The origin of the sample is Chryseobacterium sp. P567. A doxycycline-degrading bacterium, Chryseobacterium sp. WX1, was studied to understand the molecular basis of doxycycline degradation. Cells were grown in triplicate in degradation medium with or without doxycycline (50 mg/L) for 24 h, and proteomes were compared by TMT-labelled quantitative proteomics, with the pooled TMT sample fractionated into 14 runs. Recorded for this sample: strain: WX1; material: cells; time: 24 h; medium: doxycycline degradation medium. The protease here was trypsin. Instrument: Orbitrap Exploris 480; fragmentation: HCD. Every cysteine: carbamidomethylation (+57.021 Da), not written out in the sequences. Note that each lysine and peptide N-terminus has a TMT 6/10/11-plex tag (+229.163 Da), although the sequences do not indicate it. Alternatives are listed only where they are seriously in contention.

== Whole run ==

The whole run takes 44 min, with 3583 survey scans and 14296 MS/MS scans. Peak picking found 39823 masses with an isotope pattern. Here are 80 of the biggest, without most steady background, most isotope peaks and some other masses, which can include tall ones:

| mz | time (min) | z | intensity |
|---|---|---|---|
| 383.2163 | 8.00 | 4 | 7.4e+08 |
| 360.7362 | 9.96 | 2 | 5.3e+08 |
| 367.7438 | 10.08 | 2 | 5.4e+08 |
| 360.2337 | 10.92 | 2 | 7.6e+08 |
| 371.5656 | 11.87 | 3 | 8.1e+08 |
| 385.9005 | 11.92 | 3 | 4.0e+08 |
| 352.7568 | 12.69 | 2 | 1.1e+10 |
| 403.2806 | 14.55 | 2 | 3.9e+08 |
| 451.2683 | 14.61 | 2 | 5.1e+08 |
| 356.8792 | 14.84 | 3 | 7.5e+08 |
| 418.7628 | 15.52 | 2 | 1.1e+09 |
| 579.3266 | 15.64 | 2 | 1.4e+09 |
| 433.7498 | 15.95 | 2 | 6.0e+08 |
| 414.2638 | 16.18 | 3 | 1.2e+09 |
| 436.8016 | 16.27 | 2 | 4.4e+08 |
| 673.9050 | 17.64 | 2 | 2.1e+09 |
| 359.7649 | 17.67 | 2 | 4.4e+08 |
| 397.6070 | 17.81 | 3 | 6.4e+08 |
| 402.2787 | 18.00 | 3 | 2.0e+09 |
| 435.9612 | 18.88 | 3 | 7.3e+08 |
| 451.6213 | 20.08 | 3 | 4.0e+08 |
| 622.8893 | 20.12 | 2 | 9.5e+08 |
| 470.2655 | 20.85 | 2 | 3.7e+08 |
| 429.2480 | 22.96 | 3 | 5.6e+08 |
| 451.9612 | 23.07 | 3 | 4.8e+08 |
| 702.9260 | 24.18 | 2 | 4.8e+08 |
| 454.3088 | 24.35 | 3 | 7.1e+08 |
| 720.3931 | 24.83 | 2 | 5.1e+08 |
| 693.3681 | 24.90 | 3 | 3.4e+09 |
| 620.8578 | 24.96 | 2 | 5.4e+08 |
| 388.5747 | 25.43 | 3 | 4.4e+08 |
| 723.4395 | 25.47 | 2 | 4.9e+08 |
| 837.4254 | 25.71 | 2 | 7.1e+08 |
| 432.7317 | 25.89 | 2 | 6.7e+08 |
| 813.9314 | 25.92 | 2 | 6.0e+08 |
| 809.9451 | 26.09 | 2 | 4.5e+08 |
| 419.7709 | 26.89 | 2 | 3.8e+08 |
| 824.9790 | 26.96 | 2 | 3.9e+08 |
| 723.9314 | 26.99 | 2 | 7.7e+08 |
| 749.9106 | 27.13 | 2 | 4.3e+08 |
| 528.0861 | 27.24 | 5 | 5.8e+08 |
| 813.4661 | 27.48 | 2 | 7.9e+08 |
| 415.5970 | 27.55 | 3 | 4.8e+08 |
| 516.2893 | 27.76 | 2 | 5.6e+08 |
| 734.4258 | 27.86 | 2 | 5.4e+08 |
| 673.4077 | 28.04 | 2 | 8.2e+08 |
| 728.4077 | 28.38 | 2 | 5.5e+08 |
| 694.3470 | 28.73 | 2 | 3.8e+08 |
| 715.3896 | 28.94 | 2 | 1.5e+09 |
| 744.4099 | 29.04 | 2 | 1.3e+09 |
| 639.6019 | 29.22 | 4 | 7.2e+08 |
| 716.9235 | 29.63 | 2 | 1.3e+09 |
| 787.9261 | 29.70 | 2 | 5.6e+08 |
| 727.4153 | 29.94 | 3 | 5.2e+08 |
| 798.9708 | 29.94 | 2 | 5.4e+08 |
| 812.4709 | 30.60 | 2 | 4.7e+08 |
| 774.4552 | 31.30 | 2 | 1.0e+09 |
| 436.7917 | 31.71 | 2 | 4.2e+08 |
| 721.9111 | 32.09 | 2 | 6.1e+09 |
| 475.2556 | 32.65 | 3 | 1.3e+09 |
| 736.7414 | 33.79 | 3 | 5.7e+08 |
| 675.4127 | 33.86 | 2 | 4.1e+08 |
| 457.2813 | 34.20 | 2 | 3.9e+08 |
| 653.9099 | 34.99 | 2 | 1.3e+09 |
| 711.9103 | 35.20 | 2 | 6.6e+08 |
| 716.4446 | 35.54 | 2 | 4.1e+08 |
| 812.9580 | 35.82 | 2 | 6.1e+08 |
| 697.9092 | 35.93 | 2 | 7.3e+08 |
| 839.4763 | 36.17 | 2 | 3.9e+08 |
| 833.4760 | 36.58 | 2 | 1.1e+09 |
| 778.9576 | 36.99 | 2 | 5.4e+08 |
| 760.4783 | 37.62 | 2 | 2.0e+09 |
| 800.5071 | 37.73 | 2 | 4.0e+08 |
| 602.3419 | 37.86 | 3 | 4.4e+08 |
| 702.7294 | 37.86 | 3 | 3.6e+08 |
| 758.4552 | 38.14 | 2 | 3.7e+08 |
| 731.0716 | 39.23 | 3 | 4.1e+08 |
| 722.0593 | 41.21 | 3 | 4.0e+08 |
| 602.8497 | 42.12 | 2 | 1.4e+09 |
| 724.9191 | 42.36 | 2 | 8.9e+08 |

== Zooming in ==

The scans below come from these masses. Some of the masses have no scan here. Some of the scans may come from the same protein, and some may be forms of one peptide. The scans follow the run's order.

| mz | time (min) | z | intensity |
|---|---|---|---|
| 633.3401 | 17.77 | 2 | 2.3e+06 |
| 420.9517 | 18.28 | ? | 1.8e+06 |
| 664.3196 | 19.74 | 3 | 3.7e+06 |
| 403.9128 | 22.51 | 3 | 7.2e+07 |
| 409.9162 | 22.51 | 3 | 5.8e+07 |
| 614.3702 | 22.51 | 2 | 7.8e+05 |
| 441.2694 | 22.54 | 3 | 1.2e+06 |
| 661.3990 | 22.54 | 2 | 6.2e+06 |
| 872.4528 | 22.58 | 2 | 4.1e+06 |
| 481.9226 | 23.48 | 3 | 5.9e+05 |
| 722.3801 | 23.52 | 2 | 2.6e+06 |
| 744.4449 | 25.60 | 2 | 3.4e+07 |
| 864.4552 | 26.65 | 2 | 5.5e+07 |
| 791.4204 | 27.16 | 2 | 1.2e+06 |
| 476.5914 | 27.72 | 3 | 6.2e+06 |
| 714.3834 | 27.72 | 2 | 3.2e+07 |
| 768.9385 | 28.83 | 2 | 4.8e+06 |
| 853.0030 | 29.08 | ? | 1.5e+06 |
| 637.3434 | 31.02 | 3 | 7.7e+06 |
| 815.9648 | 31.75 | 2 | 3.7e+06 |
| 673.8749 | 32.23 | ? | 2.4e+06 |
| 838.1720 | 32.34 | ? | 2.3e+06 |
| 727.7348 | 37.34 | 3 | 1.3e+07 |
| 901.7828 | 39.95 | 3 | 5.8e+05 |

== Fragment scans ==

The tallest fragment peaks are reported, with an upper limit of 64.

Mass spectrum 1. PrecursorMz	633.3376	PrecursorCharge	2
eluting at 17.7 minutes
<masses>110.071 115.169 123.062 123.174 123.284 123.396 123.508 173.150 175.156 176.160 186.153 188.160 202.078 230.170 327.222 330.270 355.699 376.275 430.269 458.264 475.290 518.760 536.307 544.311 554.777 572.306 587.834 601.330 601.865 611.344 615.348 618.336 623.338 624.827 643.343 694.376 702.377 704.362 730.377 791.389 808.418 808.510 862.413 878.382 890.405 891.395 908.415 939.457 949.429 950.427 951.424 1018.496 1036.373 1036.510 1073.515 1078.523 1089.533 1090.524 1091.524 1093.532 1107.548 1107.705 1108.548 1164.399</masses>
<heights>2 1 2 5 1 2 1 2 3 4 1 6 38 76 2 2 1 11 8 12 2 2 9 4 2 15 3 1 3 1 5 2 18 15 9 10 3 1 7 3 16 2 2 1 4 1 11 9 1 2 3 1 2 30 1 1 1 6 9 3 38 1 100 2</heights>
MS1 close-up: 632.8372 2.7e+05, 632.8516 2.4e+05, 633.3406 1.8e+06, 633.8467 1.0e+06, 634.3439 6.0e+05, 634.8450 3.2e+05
Suggested sequence: PMNASCK [0.99]
Peak labels: 230.170 (cleaved tag); 327.222 (b(1)); 376.275 (y(1)); 430.269 (a(2)); 458.264 (b(2)); 536.307 (y(2)); 544.311 (a(3)); 572.306 (b(3)); 615.348 (a(4)); 623.338 (y(3)); 624.827 (prec-NH3^2); 643.343 (b(4)); 694.376 (y(4)); 702.377 (a(5)); 730.377 (b(5)); 791.389 (y(5)-NH3); 808.418 (y(5)); 862.413 (a(6)); 890.405 (b(6)); 939.457 (y(6))

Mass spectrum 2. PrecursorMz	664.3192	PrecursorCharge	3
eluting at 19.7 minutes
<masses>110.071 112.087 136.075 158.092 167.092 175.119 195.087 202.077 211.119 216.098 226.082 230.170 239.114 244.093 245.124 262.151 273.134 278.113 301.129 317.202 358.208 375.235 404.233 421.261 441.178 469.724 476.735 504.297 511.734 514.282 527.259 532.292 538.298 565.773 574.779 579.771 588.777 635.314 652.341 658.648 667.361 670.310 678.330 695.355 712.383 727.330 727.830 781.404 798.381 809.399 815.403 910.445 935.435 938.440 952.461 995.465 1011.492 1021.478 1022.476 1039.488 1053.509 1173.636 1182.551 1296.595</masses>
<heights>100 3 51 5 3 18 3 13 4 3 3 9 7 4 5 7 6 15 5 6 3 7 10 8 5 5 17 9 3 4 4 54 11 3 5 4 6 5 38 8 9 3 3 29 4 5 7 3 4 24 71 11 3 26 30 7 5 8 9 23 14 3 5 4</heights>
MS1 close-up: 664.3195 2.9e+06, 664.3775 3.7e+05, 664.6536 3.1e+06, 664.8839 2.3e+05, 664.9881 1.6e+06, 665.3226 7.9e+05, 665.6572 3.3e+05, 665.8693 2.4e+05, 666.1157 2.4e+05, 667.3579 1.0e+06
Suggested sequence: SSQYNETHYNYLSR [0.99]
Peak labels: 110.071 (H immonium); 112.087 (R-NH3 immonium); 136.075 (Y immonium); 158.092 (y(1)-NH3); 175.119 (y(1)); 211.119 (int TH-CO); 216.098 (int SQ); 226.082 (int NE-H2O); 230.170 (cleaved tag); 239.114 (int TH); 244.093 (int NE); 245.124 (y(2)-NH3); 262.151 (y(2)); 273.134 (int HY-CO); 278.113 (int YN); 301.129 (int HY); 317.202 (b(1)); 358.208 (y(3)-NH3); 375.235 (y(3)); 404.233 (b(2)); 441.178 (int YNY); 476.735 (y(7)^2); 504.297 (a(3)); 514.282 (b(3)-H2O); 527.259 (y(8)^2); 532.292 (b(3)); 538.298 (y(4)); 579.771 (b(8)-H2O^2); 588.777 (b(8)^2); 635.314 (y(5)-NH3); 652.341 (y(5)); 658.648 (prec-NH3^3); 667.361 (a(4)); 670.310 (b(9)^2); 678.330 (b(4)-NH3); 695.355 (b(4)); 727.330 (b(10)^2); 727.830 (b(10)^2+i); 781.404 (a(5)); 798.381 (y(6)-NH3); 809.399 (b(5)); 815.403 (y(6)); 910.445 (a(6)); 935.435 (y(7)-NH3); 938.440 (b(6)); 952.461 (y(7)); 1011.492 (a(7)); 1021.478 (b(7)-H2O); 1022.476 (b(7)-H2O+i); 1039.488 (b(7)); 1053.509 (y(8)); 1182.551 (y(9)); 1296.595 (y(10))

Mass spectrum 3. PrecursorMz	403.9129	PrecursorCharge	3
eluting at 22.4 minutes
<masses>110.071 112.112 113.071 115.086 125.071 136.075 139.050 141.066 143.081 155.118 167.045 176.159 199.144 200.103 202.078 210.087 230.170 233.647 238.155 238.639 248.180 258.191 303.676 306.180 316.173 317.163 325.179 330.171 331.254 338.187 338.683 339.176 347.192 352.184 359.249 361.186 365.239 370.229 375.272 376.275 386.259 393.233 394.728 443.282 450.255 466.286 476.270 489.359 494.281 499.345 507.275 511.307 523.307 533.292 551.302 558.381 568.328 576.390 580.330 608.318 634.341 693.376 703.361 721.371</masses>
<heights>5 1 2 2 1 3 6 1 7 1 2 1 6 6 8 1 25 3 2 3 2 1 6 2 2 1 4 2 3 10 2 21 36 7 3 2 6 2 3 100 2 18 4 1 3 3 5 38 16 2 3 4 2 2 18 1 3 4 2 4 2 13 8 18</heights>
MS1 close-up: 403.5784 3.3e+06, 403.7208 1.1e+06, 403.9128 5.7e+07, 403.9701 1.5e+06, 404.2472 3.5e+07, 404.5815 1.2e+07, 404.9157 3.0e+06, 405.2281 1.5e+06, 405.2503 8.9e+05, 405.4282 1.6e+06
Suggested sequence: no peptide assigned

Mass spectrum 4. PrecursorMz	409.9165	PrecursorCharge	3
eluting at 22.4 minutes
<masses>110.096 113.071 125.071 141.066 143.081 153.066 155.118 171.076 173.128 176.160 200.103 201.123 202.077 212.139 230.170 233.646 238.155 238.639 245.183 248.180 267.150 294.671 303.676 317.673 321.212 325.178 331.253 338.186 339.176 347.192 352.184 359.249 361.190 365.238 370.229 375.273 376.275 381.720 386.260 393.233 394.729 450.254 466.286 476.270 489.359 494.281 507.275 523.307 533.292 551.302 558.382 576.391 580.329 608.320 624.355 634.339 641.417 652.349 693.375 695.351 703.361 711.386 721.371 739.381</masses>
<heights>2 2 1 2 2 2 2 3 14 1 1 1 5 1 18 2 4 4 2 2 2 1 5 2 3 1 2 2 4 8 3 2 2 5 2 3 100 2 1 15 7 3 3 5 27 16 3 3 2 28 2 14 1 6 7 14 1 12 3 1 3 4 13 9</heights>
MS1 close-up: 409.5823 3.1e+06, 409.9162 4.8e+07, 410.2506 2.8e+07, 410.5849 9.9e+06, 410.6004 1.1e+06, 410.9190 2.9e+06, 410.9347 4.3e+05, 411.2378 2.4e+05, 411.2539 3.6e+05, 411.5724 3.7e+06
Suggested sequence: YTGTSLK [0.90]
Peak labels: 173.128 (int SL-CO); 201.123 (int SL); 230.170 (cleaved tag); 245.183 (y(2)^2); 359.249 (y(1)-NH3); 365.238 (a(1)); 376.275 (y(1)); 393.233 (b(1)); 466.286 (a(2)); 476.270 (b(2)-H2O); 489.359 (y(2)); 494.281 (b(2)); 523.307 (a(3)); 533.292 (b(3)-H2O); 551.302 (b(3)); 558.382 (y(3)-H2O); 576.391 (y(3)); 624.355 (a(4)); 634.339 (b(4)-H2O); 652.349 (b(4)); 711.386 (a(5)); 721.371 (b(5)-H2O); 739.381 (b(5))

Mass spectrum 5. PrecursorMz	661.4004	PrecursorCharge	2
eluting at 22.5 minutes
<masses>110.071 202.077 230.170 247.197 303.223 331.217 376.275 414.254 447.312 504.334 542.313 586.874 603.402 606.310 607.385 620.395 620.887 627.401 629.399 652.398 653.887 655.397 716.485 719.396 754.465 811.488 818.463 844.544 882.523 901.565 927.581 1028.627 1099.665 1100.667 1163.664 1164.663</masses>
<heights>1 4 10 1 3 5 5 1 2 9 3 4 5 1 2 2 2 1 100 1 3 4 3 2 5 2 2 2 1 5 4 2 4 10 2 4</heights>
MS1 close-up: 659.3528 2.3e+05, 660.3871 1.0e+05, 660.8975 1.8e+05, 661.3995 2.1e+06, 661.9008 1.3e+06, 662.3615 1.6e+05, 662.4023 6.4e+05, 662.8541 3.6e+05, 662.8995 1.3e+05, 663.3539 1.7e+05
Suggested sequence: TM(ox)QLVGAK [0.99]
Peak labels: 230.170 (cleaved tag); 303.223 (a(1)); 331.217 (b(1)); 376.275 (y(1)); 414.254 (b(2)-CH4SO); 447.312 (y(2)); 504.334 (y(3)); 542.313 (b(3)-CH4SO); 603.402 (y(4)); 606.310 (b(3)); 629.399 (prec-CH4SO^2); 652.398 (prec-H2O^2); 655.397 (b(4)-CH4SO); 716.485 (y(5)); 719.396 (b(4)); 754.465 (b(5)-CH4SO); 811.488 (b(6)-CH4SO); 818.463 (b(5)); 844.544 (y(6)); 882.523 (b(7)-CH4SO); 927.581 (y(7)-CH4SO)

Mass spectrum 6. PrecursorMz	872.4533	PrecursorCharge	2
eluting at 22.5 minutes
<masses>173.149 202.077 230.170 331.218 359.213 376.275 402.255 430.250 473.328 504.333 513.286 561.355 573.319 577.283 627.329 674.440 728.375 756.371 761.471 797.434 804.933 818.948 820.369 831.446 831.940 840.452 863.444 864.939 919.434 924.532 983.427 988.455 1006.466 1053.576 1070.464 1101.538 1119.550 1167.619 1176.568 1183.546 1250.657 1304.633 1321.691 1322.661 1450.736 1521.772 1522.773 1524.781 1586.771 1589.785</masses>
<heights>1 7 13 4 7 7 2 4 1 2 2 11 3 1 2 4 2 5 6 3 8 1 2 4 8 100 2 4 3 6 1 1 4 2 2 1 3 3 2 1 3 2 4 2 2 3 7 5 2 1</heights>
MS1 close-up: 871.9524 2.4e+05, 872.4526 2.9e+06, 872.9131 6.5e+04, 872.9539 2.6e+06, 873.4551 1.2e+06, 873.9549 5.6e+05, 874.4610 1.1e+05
Suggested sequence: EAM(ox)NEYSIGQK [0.99]
Peak labels: 230.170 (cleaved tag); 331.218 (a(1)); 359.213 (b(1)); 376.275 (y(1)); 402.255 (a(2)); 430.250 (b(2)); 504.333 (y(2)); 513.286 (b(3)-CH4SO); 561.355 (y(3)); 577.283 (b(3)); 627.329 (b(4)-CH4SO); 674.440 (y(4)); 756.371 (b(5)-CH4SO); 761.471 (y(5)); 820.369 (b(5)); 840.452 (prec-CH4SO^2); 863.444 (prec-H2O^2); 919.434 (b(6)-CH4SO); 924.532 (y(6)); 983.427 (b(6)); 1006.466 (b(7)-CH4SO); 1053.576 (y(7)); 1070.464 (b(7)); 1119.550 (b(8)-CH4SO); 1167.619 (y(8)); 1176.568 (b(9)-CH4SO); 1183.546 (b(8)); 1250.657 (y(9)-CH4SO); 1304.633 (b(10)-CH4SO); 1321.691 (y(10)-CH4SO)

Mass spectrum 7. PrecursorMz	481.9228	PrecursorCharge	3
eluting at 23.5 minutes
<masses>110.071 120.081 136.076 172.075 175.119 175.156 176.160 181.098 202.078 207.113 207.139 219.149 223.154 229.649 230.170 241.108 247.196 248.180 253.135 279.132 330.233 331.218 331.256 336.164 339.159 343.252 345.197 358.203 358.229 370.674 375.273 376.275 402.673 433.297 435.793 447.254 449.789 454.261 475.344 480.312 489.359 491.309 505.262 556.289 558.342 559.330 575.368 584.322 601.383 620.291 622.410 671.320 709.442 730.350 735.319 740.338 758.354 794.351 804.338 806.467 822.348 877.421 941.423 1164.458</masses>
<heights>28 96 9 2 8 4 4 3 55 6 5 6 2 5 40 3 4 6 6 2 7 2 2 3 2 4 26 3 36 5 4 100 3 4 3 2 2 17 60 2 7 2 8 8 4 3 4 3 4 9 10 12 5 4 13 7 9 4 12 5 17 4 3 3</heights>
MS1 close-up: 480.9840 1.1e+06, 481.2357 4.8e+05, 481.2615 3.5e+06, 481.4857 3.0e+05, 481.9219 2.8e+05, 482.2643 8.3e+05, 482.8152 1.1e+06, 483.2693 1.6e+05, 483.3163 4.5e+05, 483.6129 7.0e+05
Suggested sequence: QM(ox)DDSFVK [0.99]
Peak labels: 120.081 (F immonium); 230.170 (cleaved tag); 330.233 (a(1)); 358.229 (b(1)); 376.275 (y(1)); 475.344 (y(2)); 505.262 (b(2)); 556.289 (b(3)-CH4SO); 620.291 (b(3)); 622.410 (y(3)); 671.320 (b(4)-CH4SO); 709.442 (y(4)); 735.319 (b(4)); 758.354 (b(5)-CH4SO); 794.351 (a(5)); 804.338 (b(5)-H2O); 806.467 (y(5)-H2O); 822.348 (b(5))

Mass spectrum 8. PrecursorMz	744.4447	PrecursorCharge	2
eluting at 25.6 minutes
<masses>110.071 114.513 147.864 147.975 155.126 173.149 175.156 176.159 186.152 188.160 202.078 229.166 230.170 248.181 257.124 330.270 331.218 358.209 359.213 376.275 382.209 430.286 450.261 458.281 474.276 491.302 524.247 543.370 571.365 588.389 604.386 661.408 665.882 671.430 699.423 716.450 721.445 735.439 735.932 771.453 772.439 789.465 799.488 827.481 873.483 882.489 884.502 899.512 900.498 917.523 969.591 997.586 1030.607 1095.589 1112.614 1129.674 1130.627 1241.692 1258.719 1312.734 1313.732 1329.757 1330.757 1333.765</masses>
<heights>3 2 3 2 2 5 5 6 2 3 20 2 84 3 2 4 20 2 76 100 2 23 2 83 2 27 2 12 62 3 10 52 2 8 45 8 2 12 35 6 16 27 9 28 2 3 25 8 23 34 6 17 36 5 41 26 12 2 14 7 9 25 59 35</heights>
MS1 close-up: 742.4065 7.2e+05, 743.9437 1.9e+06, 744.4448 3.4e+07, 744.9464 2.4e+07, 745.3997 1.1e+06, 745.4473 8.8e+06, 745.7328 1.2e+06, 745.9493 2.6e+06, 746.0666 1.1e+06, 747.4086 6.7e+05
Suggested sequence: EVIQQGIDK [0.99]
Peak labels: 230.170 (cleaved tag); 257.124 (int QQ); 331.218 (a(1)); 359.213 (b(1)); 376.275 (y(1)); 430.286 (a(2)); 450.261 (y(6)-H2O^2); 458.281 (b(2)); 474.276 (y(2)-NH3); 491.302 (y(2)); 543.370 (a(3)); 571.365 (b(3)); 604.386 (y(3)); 661.408 (y(4)); 671.430 (a(4)); 699.423 (b(4)); 735.439 (prec-H2O^2); 735.932 (prec-NH3^2); 771.453 (y(5)-H2O); 772.439 (y(5)-NH3); 789.465 (y(5)); 799.488 (a(5)); 827.481 (b(5)); 884.502 (b(6)); 899.512 (y(6)-H2O); 900.498 (y(6)-NH3); 917.523 (y(6)); 969.591 (a(7)); 997.586 (b(7)); 1030.607 (y(7)); 1095.589 (b(8)-NH3); 1112.614 (b(8)); 1129.674 (y(8))

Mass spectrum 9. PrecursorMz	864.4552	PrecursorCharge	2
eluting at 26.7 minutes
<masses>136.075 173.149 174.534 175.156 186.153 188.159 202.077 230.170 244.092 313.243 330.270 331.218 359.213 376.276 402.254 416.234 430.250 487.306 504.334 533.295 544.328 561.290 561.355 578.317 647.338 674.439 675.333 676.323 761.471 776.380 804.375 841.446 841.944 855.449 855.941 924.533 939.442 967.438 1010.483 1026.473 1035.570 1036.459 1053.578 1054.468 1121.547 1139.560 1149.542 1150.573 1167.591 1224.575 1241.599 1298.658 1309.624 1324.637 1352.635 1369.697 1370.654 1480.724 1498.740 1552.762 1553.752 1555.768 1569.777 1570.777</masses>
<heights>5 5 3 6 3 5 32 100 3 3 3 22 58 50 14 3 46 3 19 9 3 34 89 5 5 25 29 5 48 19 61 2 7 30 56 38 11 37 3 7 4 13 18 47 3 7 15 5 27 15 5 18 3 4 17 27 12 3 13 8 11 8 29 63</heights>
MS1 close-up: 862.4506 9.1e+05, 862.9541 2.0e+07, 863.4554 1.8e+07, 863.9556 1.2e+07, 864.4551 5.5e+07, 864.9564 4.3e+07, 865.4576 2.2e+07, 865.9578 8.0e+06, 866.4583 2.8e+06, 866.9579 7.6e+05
Relative to scan 6, this peptide measures about 16.00 Da lighter. Recurring here: scan 6's b(2), y(1), y(2), y(3), y(4), y(5), y(6) and y(7). Moved by the same mass: scan 6's b(3) to 561.290, b(5) to 804.375, b(6) to 967.438, b(7) to 1054.468.
Suggested sequence: EAMNEYSIGQK [0.99]
Peak labels: 136.075 (Y immonium); 230.170 (cleaved tag); 244.092 (int NE); 331.218 (a(1)); 359.213 (b(1)); 376.276 (y(1)); 402.254 (a(2)); 430.250 (b(2)); 487.306 (y(2)-NH3); 504.334 (y(2)); 533.295 (a(3)); 544.328 (y(3)-NH3); 561.290 (b(3)); 561.355 (y(3)); 647.338 (a(4)); 674.439 (y(4)); 675.333 (b(4)); 761.471 (y(5)); 776.380 (a(5)); 804.375 (b(5)); 855.449 (prec-H2O^2); 855.941 (prec-NH3^2); 924.533 (y(6)); 939.442 (a(6)); 967.438 (b(6)); 1026.473 (a(7)); 1035.570 (y(7)-H2O); 1036.459 (b(7)-H2O); 1053.578 (y(7)); 1054.468 (b(7)); 1149.542 (b(8)-H2O); 1224.575 (b(9)); 1298.658 (y(9)); 1324.637 (a(10)); 1352.635 (b(10)); 1369.697 (y(10))

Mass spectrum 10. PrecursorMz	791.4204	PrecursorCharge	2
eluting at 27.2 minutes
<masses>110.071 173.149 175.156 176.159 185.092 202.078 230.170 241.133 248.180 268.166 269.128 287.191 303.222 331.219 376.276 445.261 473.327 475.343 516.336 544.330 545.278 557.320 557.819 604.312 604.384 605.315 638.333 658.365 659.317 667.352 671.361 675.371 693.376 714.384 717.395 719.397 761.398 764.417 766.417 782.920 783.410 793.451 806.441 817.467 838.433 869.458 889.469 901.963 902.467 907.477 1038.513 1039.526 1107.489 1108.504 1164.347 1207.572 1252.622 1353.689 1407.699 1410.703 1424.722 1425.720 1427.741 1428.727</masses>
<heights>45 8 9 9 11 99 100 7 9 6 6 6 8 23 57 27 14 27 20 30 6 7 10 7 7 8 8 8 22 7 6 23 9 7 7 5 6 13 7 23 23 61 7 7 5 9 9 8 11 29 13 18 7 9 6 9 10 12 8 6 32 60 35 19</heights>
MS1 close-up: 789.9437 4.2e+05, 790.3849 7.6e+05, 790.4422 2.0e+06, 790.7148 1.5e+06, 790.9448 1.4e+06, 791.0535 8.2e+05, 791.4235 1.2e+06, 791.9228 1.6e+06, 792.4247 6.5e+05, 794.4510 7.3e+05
Suggested sequence: TNVMDGMEVK [0.99]
Peak labels: 230.170 (cleaved tag); 303.222 (a(1)); 331.219 (b(1)); 376.276 (y(1)); 445.261 (b(2)); 475.343 (y(2)); 516.336 (a(3)); 544.330 (b(3)); 604.384 (y(3)); 675.371 (b(4)); 889.469 (y(6)-H2O); 907.477 (y(6)); 1038.513 (y(7)); 1107.489 (b(8))

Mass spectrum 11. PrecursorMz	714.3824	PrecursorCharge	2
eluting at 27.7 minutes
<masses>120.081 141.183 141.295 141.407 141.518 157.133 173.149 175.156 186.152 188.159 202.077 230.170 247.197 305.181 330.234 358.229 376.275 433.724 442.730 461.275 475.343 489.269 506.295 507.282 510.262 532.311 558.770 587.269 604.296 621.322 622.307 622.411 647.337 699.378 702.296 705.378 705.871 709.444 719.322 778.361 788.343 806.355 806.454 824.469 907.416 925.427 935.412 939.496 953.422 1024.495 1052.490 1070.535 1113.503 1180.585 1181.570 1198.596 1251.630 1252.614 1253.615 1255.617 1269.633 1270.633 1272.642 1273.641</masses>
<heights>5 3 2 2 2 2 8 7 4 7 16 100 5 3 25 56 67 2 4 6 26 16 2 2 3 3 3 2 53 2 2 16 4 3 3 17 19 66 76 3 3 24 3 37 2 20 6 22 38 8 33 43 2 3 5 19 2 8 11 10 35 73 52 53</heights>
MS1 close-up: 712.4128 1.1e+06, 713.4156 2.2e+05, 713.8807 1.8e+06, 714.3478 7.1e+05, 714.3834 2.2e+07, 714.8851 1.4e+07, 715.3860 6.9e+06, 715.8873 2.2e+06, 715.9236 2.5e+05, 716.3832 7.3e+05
Compared with scan 7, this peptide measures about 16.00 Da lighter. Recurring here: that scan's b(1), y(1), y(2), y(3) and y(4). Shifted by that mass: scan 7's b(2) to 489.269, b(3) to 604.296, b(4) to 719.322, b(5) to 806.355.
Suggested sequence: QMDDSFVK [0.99]
Peak labels: 120.081 (F immonium); 230.170 (cleaved tag); 330.234 (a(1)); 358.229 (b(1)); 376.275 (y(1)); 461.275 (a(2)); 475.343 (y(2)); 489.269 (b(2)); 587.269 (b(3)-NH3); 604.296 (b(3)); 622.411 (y(3)); 702.296 (b(4)-NH3); 705.378 (prec-H2O^2); 705.871 (prec-NH3^2); 709.444 (y(4)); 719.322 (b(4)); 778.361 (a(5)); 788.343 (b(5)-H2O); 806.355 (b(5)); 806.454 (y(5)-H2O); 824.469 (y(5)); 925.427 (a(6)); 935.412 (b(6)-H2O); 939.496 (y(6)); 953.422 (b(6)); 1024.495 (a(7)); 1052.490 (b(7)); 1070.535 (y(7))

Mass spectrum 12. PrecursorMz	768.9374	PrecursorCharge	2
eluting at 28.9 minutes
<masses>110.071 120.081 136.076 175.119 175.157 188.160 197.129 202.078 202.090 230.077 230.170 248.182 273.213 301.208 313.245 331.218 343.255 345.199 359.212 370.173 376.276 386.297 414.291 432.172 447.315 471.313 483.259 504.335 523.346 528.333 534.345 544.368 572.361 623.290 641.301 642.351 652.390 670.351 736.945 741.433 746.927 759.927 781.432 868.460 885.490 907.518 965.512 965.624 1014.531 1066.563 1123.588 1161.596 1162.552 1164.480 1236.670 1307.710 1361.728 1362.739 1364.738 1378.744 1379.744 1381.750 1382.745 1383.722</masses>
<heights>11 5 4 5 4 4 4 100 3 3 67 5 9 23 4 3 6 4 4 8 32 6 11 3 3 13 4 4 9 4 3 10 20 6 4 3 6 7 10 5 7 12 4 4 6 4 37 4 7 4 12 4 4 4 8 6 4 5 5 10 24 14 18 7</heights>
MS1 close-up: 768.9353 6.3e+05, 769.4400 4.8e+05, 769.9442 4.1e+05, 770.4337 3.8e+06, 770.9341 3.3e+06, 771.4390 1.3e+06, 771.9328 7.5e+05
Suggested sequence: ALGTPSEEFK [0.99]
Peak labels: 120.081 (F immonium); 230.170 (cleaved tag); 273.213 (a(1)); 301.208 (b(1)); 376.276 (y(1)); 386.297 (a(2)); 414.291 (b(2)); 471.313 (b(3)); 483.259 (y(6)^2); 523.346 (y(2)); 544.368 (a(4)); 572.361 (b(4)); 652.390 (y(3)); 759.927 (prec-H2O^2); 781.432 (y(4)); 868.460 (y(5)); 885.490 (b(7)); 965.512 (y(6)); 1014.531 (b(8)); 1066.563 (y(7)); 1123.588 (y(8)); 1161.596 (b(9)); 1236.670 (y(9))

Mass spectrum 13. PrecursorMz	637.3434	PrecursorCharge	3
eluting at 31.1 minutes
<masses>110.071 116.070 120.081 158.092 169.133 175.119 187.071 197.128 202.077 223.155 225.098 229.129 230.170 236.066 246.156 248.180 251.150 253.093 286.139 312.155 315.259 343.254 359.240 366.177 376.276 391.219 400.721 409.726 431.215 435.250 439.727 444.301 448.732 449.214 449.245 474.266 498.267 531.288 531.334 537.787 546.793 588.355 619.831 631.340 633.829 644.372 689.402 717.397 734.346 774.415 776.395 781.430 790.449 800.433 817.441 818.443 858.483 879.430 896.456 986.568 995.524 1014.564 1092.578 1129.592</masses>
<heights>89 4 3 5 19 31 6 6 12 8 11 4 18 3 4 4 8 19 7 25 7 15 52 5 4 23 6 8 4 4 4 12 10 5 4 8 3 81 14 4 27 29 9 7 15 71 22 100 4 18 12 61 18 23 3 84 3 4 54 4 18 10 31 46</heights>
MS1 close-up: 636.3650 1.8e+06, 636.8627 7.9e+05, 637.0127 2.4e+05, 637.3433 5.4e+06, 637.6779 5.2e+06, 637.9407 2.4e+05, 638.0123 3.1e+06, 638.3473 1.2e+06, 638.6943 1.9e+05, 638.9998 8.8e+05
Suggested sequence: LTSGETPVDHLGDLAR [0.99]
Peak labels: 110.071 (H immonium); 158.092 (y(1)-NH3); 169.133 (int PV-CO); 175.119 (y(1)); 187.071 (int GE); 197.128 (int PV); 223.155 (int HL-CO); 225.098 (int DH-CO); 229.129 (y(2)-NH3); 230.170 (cleaved tag); 246.156 (y(2)); 251.150 (int HL); 253.093 (int DH); 286.139 (int LGD); 312.155 (int PVD); 315.259 (a(1)); 343.254 (b(1)); 359.240 (y(3)); 366.177 (int DHL); 391.219 (y(7)^2); 439.727 (y(8)-H2O^2); 444.301 (b(2)); 448.732 (y(8)^2); 449.214 (int PVDH); 474.266 (y(4)); 498.267 (y(9)^2); 531.288 (y(5)); 531.334 (b(3)); 537.787 (y(10)-H2O^2); 546.793 (y(10)^2); 588.355 (b(4)); 631.340 (prec-H2O^3); 633.829 (b(10)^2); 644.372 (y(6)); 689.402 (a(5)); 717.397 (b(5)); 776.395 (b(13)^2); 781.430 (y(7)); 790.449 (a(6)); 800.433 (b(6)-H2O); 818.443 (b(6)); 879.430 (y(8)-NH3); 896.456 (y(8)); 986.568 (a(8)); 995.524 (y(9)); 1014.564 (b(8)); 1092.578 (y(10)); 1129.592 (b(9))

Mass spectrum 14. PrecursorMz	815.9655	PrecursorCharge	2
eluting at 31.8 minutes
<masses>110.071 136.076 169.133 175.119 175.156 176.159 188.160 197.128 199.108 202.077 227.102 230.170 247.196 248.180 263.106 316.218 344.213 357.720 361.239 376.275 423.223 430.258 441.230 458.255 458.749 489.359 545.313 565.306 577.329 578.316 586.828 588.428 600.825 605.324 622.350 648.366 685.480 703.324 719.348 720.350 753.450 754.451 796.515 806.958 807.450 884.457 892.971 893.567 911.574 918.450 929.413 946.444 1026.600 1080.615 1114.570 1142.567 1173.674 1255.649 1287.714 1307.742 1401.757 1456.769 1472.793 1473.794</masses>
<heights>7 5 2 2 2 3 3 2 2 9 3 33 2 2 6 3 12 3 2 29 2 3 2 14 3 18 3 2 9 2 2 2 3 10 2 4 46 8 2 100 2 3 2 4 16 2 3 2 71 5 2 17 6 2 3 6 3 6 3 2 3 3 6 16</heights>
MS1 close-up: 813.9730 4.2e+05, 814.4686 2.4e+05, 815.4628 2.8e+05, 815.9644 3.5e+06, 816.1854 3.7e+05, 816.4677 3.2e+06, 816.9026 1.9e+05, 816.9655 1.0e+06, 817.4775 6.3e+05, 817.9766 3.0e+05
Suggested sequence: NNFDPEPVLK [0.99]
Peak labels: 169.133 (int PV-CO); 197.128 (int PV); 199.108 (int PE-CO); 227.102 (int PE); 230.170 (cleaved tag); 316.218 (a(1)); 344.213 (b(1)); 376.275 (y(1)); 423.223 (int PEPV); 430.258 (a(2)); 441.230 (b(2)-NH3); 458.255 (b(2)); 489.359 (y(2)); 577.329 (a(3)); 588.428 (y(3)); 605.324 (b(3)); 685.480 (y(4)); 703.324 (b(4)-NH3); 720.350 (b(4)); 796.515 (y(5)-H2O); 806.958 (prec-H2O^2); 807.450 (prec-NH3^2); 893.567 (y(6)-H2O); 911.574 (y(6)); 918.450 (a(6)); 929.413 (b(6)-NH3); 946.444 (b(6)); 1026.600 (y(7)); 1114.570 (a(8)); 1142.567 (b(8)); 1173.674 (y(8)); 1255.649 (b(9)); 1287.714 (y(9))

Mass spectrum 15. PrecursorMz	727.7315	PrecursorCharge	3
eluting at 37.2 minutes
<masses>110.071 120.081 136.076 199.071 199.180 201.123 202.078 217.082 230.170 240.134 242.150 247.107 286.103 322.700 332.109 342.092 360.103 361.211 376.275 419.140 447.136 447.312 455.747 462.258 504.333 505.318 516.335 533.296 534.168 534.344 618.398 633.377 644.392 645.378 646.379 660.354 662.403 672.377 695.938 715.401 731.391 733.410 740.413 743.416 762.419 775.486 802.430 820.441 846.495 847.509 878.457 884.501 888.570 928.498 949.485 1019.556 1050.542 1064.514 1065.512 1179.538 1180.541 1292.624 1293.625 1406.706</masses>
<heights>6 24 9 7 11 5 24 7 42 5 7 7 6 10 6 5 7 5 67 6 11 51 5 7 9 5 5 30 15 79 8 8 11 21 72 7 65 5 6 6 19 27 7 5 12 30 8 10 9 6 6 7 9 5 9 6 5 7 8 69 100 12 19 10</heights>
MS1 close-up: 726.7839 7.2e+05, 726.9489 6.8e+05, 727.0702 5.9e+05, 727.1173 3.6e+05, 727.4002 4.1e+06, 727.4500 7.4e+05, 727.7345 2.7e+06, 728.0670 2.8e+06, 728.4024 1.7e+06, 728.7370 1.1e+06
Suggested sequence: MTAISSEDDILIQSAK selected as M+1 [0.90]
Peak labels: 199.071 (int SE-H2O); 201.123 (int IS); 217.082 (int SE); 230.170 (cleaved tag); 242.150 (int IQ); 322.700 (y(4)-H2O^2); 332.109 (int SED); 342.092 (int EDD-H2O); 360.103 (int EDD); 361.211 (b(1)); 376.275 (y(1)); 419.140 (int SSED); 447.136 (int SEDD); 447.312 (y(2)); 462.258 (b(2)); 516.335 (y(3)-H2O); 533.296 (b(3)); 534.344 (y(3)); 644.392 (y(4)-H2O); 645.378 (y(4)-NH3); 646.379 (b(4)); 662.403 (y(4)); 715.401 (b(5)-H2O); 733.410 (b(5)); 775.486 (y(5)); 802.430 (b(6)-H2O); 820.441 (b(6)); 888.570 (y(6)); 949.485 (b(7)); 1064.514 (b(8)); 1065.512 (b(8)+i); 1179.538 (b(9)); 1180.541 (b(9)+i); 1292.624 (b(10)); 1293.625 (b(10)+i)

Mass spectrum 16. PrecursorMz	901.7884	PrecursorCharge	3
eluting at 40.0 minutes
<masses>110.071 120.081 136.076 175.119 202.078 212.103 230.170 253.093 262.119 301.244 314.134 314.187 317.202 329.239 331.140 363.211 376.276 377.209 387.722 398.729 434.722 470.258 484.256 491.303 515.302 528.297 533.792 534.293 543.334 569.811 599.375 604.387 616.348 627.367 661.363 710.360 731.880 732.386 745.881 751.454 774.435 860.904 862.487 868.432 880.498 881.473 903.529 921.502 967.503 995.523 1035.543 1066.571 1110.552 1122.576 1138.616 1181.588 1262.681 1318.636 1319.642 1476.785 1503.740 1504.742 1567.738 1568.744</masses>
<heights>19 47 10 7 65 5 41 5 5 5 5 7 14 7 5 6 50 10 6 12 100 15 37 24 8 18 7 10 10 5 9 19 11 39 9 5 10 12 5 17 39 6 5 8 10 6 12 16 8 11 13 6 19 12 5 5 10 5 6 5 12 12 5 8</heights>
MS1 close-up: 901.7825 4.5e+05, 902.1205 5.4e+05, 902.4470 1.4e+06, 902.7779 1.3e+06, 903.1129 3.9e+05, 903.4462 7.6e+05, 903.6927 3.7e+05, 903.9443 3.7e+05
Suggested sequence: EGVTHDVVAPTDMSM(ox)NLMEIIR [0.40] or EGVTHDVVAPTDMSMNLM(ox)EIIR [0.20]
Peak labels for the first candidate: 110.071 (H immonium); 175.119 (y(1)); 230.170 (cleaved tag); 314.134 (int PTD); 377.209 (b(5)^2); 434.722 (b(6)^2); 484.256 (b(7)^2); 515.302 (b(3)); 533.792 (b(8)^2); 616.348 (b(4)); 661.363 (y(5)); 868.432 (b(6)); 967.503 (b(7)); 1035.543 (y(8)); 1066.571 (b(8)); 1122.576 (y(9))

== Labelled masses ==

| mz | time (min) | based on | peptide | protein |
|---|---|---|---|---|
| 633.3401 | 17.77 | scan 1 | PMNASCK | 2Fe-2S iron-sulfur cluster binding domain-containing protein (A0A411DPI6) |
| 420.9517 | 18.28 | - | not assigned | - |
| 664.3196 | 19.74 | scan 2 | SSQYNETHYNYLSR | Vgr family protein (A0A411DN57) |
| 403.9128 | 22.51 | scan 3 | not assigned | - |
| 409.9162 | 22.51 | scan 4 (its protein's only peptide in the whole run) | YTGTSLK | rpsR (rests on one peptide) |
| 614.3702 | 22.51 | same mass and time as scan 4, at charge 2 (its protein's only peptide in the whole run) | YTGTSLK | rpsR (rests on one peptide) |
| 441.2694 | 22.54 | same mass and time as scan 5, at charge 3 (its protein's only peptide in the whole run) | TM(ox)QLVGAK | Cell division protein FtsX (A0A411DLH0) (rests on one peptide) |
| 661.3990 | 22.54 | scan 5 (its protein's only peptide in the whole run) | TM(ox)QLVGAK | Cell division protein FtsX (A0A411DLH0) (rests on one peptide) |
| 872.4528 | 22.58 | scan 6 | EAM(ox)NEYSIGQK | Aminopeptidase P family protein (A0A411DIP1) |
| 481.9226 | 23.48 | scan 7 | QM(ox)DDSFVK | Aminopeptidase P family protein (A0A411DIP1) |
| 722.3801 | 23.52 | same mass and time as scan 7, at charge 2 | QM(ox)DDSFVK | Aminopeptidase P family protein (A0A411DIP1) |
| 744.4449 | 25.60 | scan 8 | EVIQQGIDK | Vgr family protein (A0A411DN57) |
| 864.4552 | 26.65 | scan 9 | EAMNEYSIGQK | Aminopeptidase P family protein (A0A411DIP1) |
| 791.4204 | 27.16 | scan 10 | TNVMDGMEVK | 2Fe-2S iron-sulfur cluster binding domain-containing protein (A0A411DPI6) |
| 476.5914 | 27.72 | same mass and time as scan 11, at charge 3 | QMDDSFVK | Aminopeptidase P family protein (A0A411DIP1) |
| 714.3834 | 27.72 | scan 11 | QMDDSFVK | Aminopeptidase P family protein (A0A411DIP1) |
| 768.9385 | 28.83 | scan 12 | ALGTPSEEFK | Aminopeptidase P family protein (A0A411DIP1) |
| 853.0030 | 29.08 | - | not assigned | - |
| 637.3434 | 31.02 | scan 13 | LTSGETPVDHLGDLAR | Vgr family protein (A0A411DN57) |
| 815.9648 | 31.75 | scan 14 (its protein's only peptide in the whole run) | NNFDPEPVLK | DNA-binding response regulator (A0AAD0YW08) (rests on one peptide) |
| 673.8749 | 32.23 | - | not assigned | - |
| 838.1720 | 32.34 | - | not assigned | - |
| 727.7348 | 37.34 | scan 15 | MTAISSEDDILIQSAK selected as M+1 | Vgr family protein (A0A411DN57) |
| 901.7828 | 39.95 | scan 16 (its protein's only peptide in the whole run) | EGVTHDVVAPTDMSM(ox)NLMEIIR (only a guess) | Ferredoxin (A0A0N0IV71), if the peptide is right (rests on one peptide) |

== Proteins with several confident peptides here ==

- Scans 1 and 10: 2 peptides of 2Fe-2S iron-sulfur cluster binding domain-containing protein (EU348_14180, A0A411DPI6, Chryseobacterium indologenes). These scans cover residues 81-90 and 235-241 of its 332 residues.
- Scans 2, 8, 13 and 15: 4 peptides of Vgr family protein (EU348_11690, A0A411DN57, Chryseobacterium indologenes). These scans cover residues 160-168, 186-199, 262-277 and 613-628 of its 641 residues.
- Scans 6, 7, 9, 11 and 12: 3 peptides of Aminopeptidase P family protein (EU348_03315, A0A411DIP1, Chryseobacterium indologenes). These scans cover residues 240-247, 333-343 and 410-419 of its 589 residues.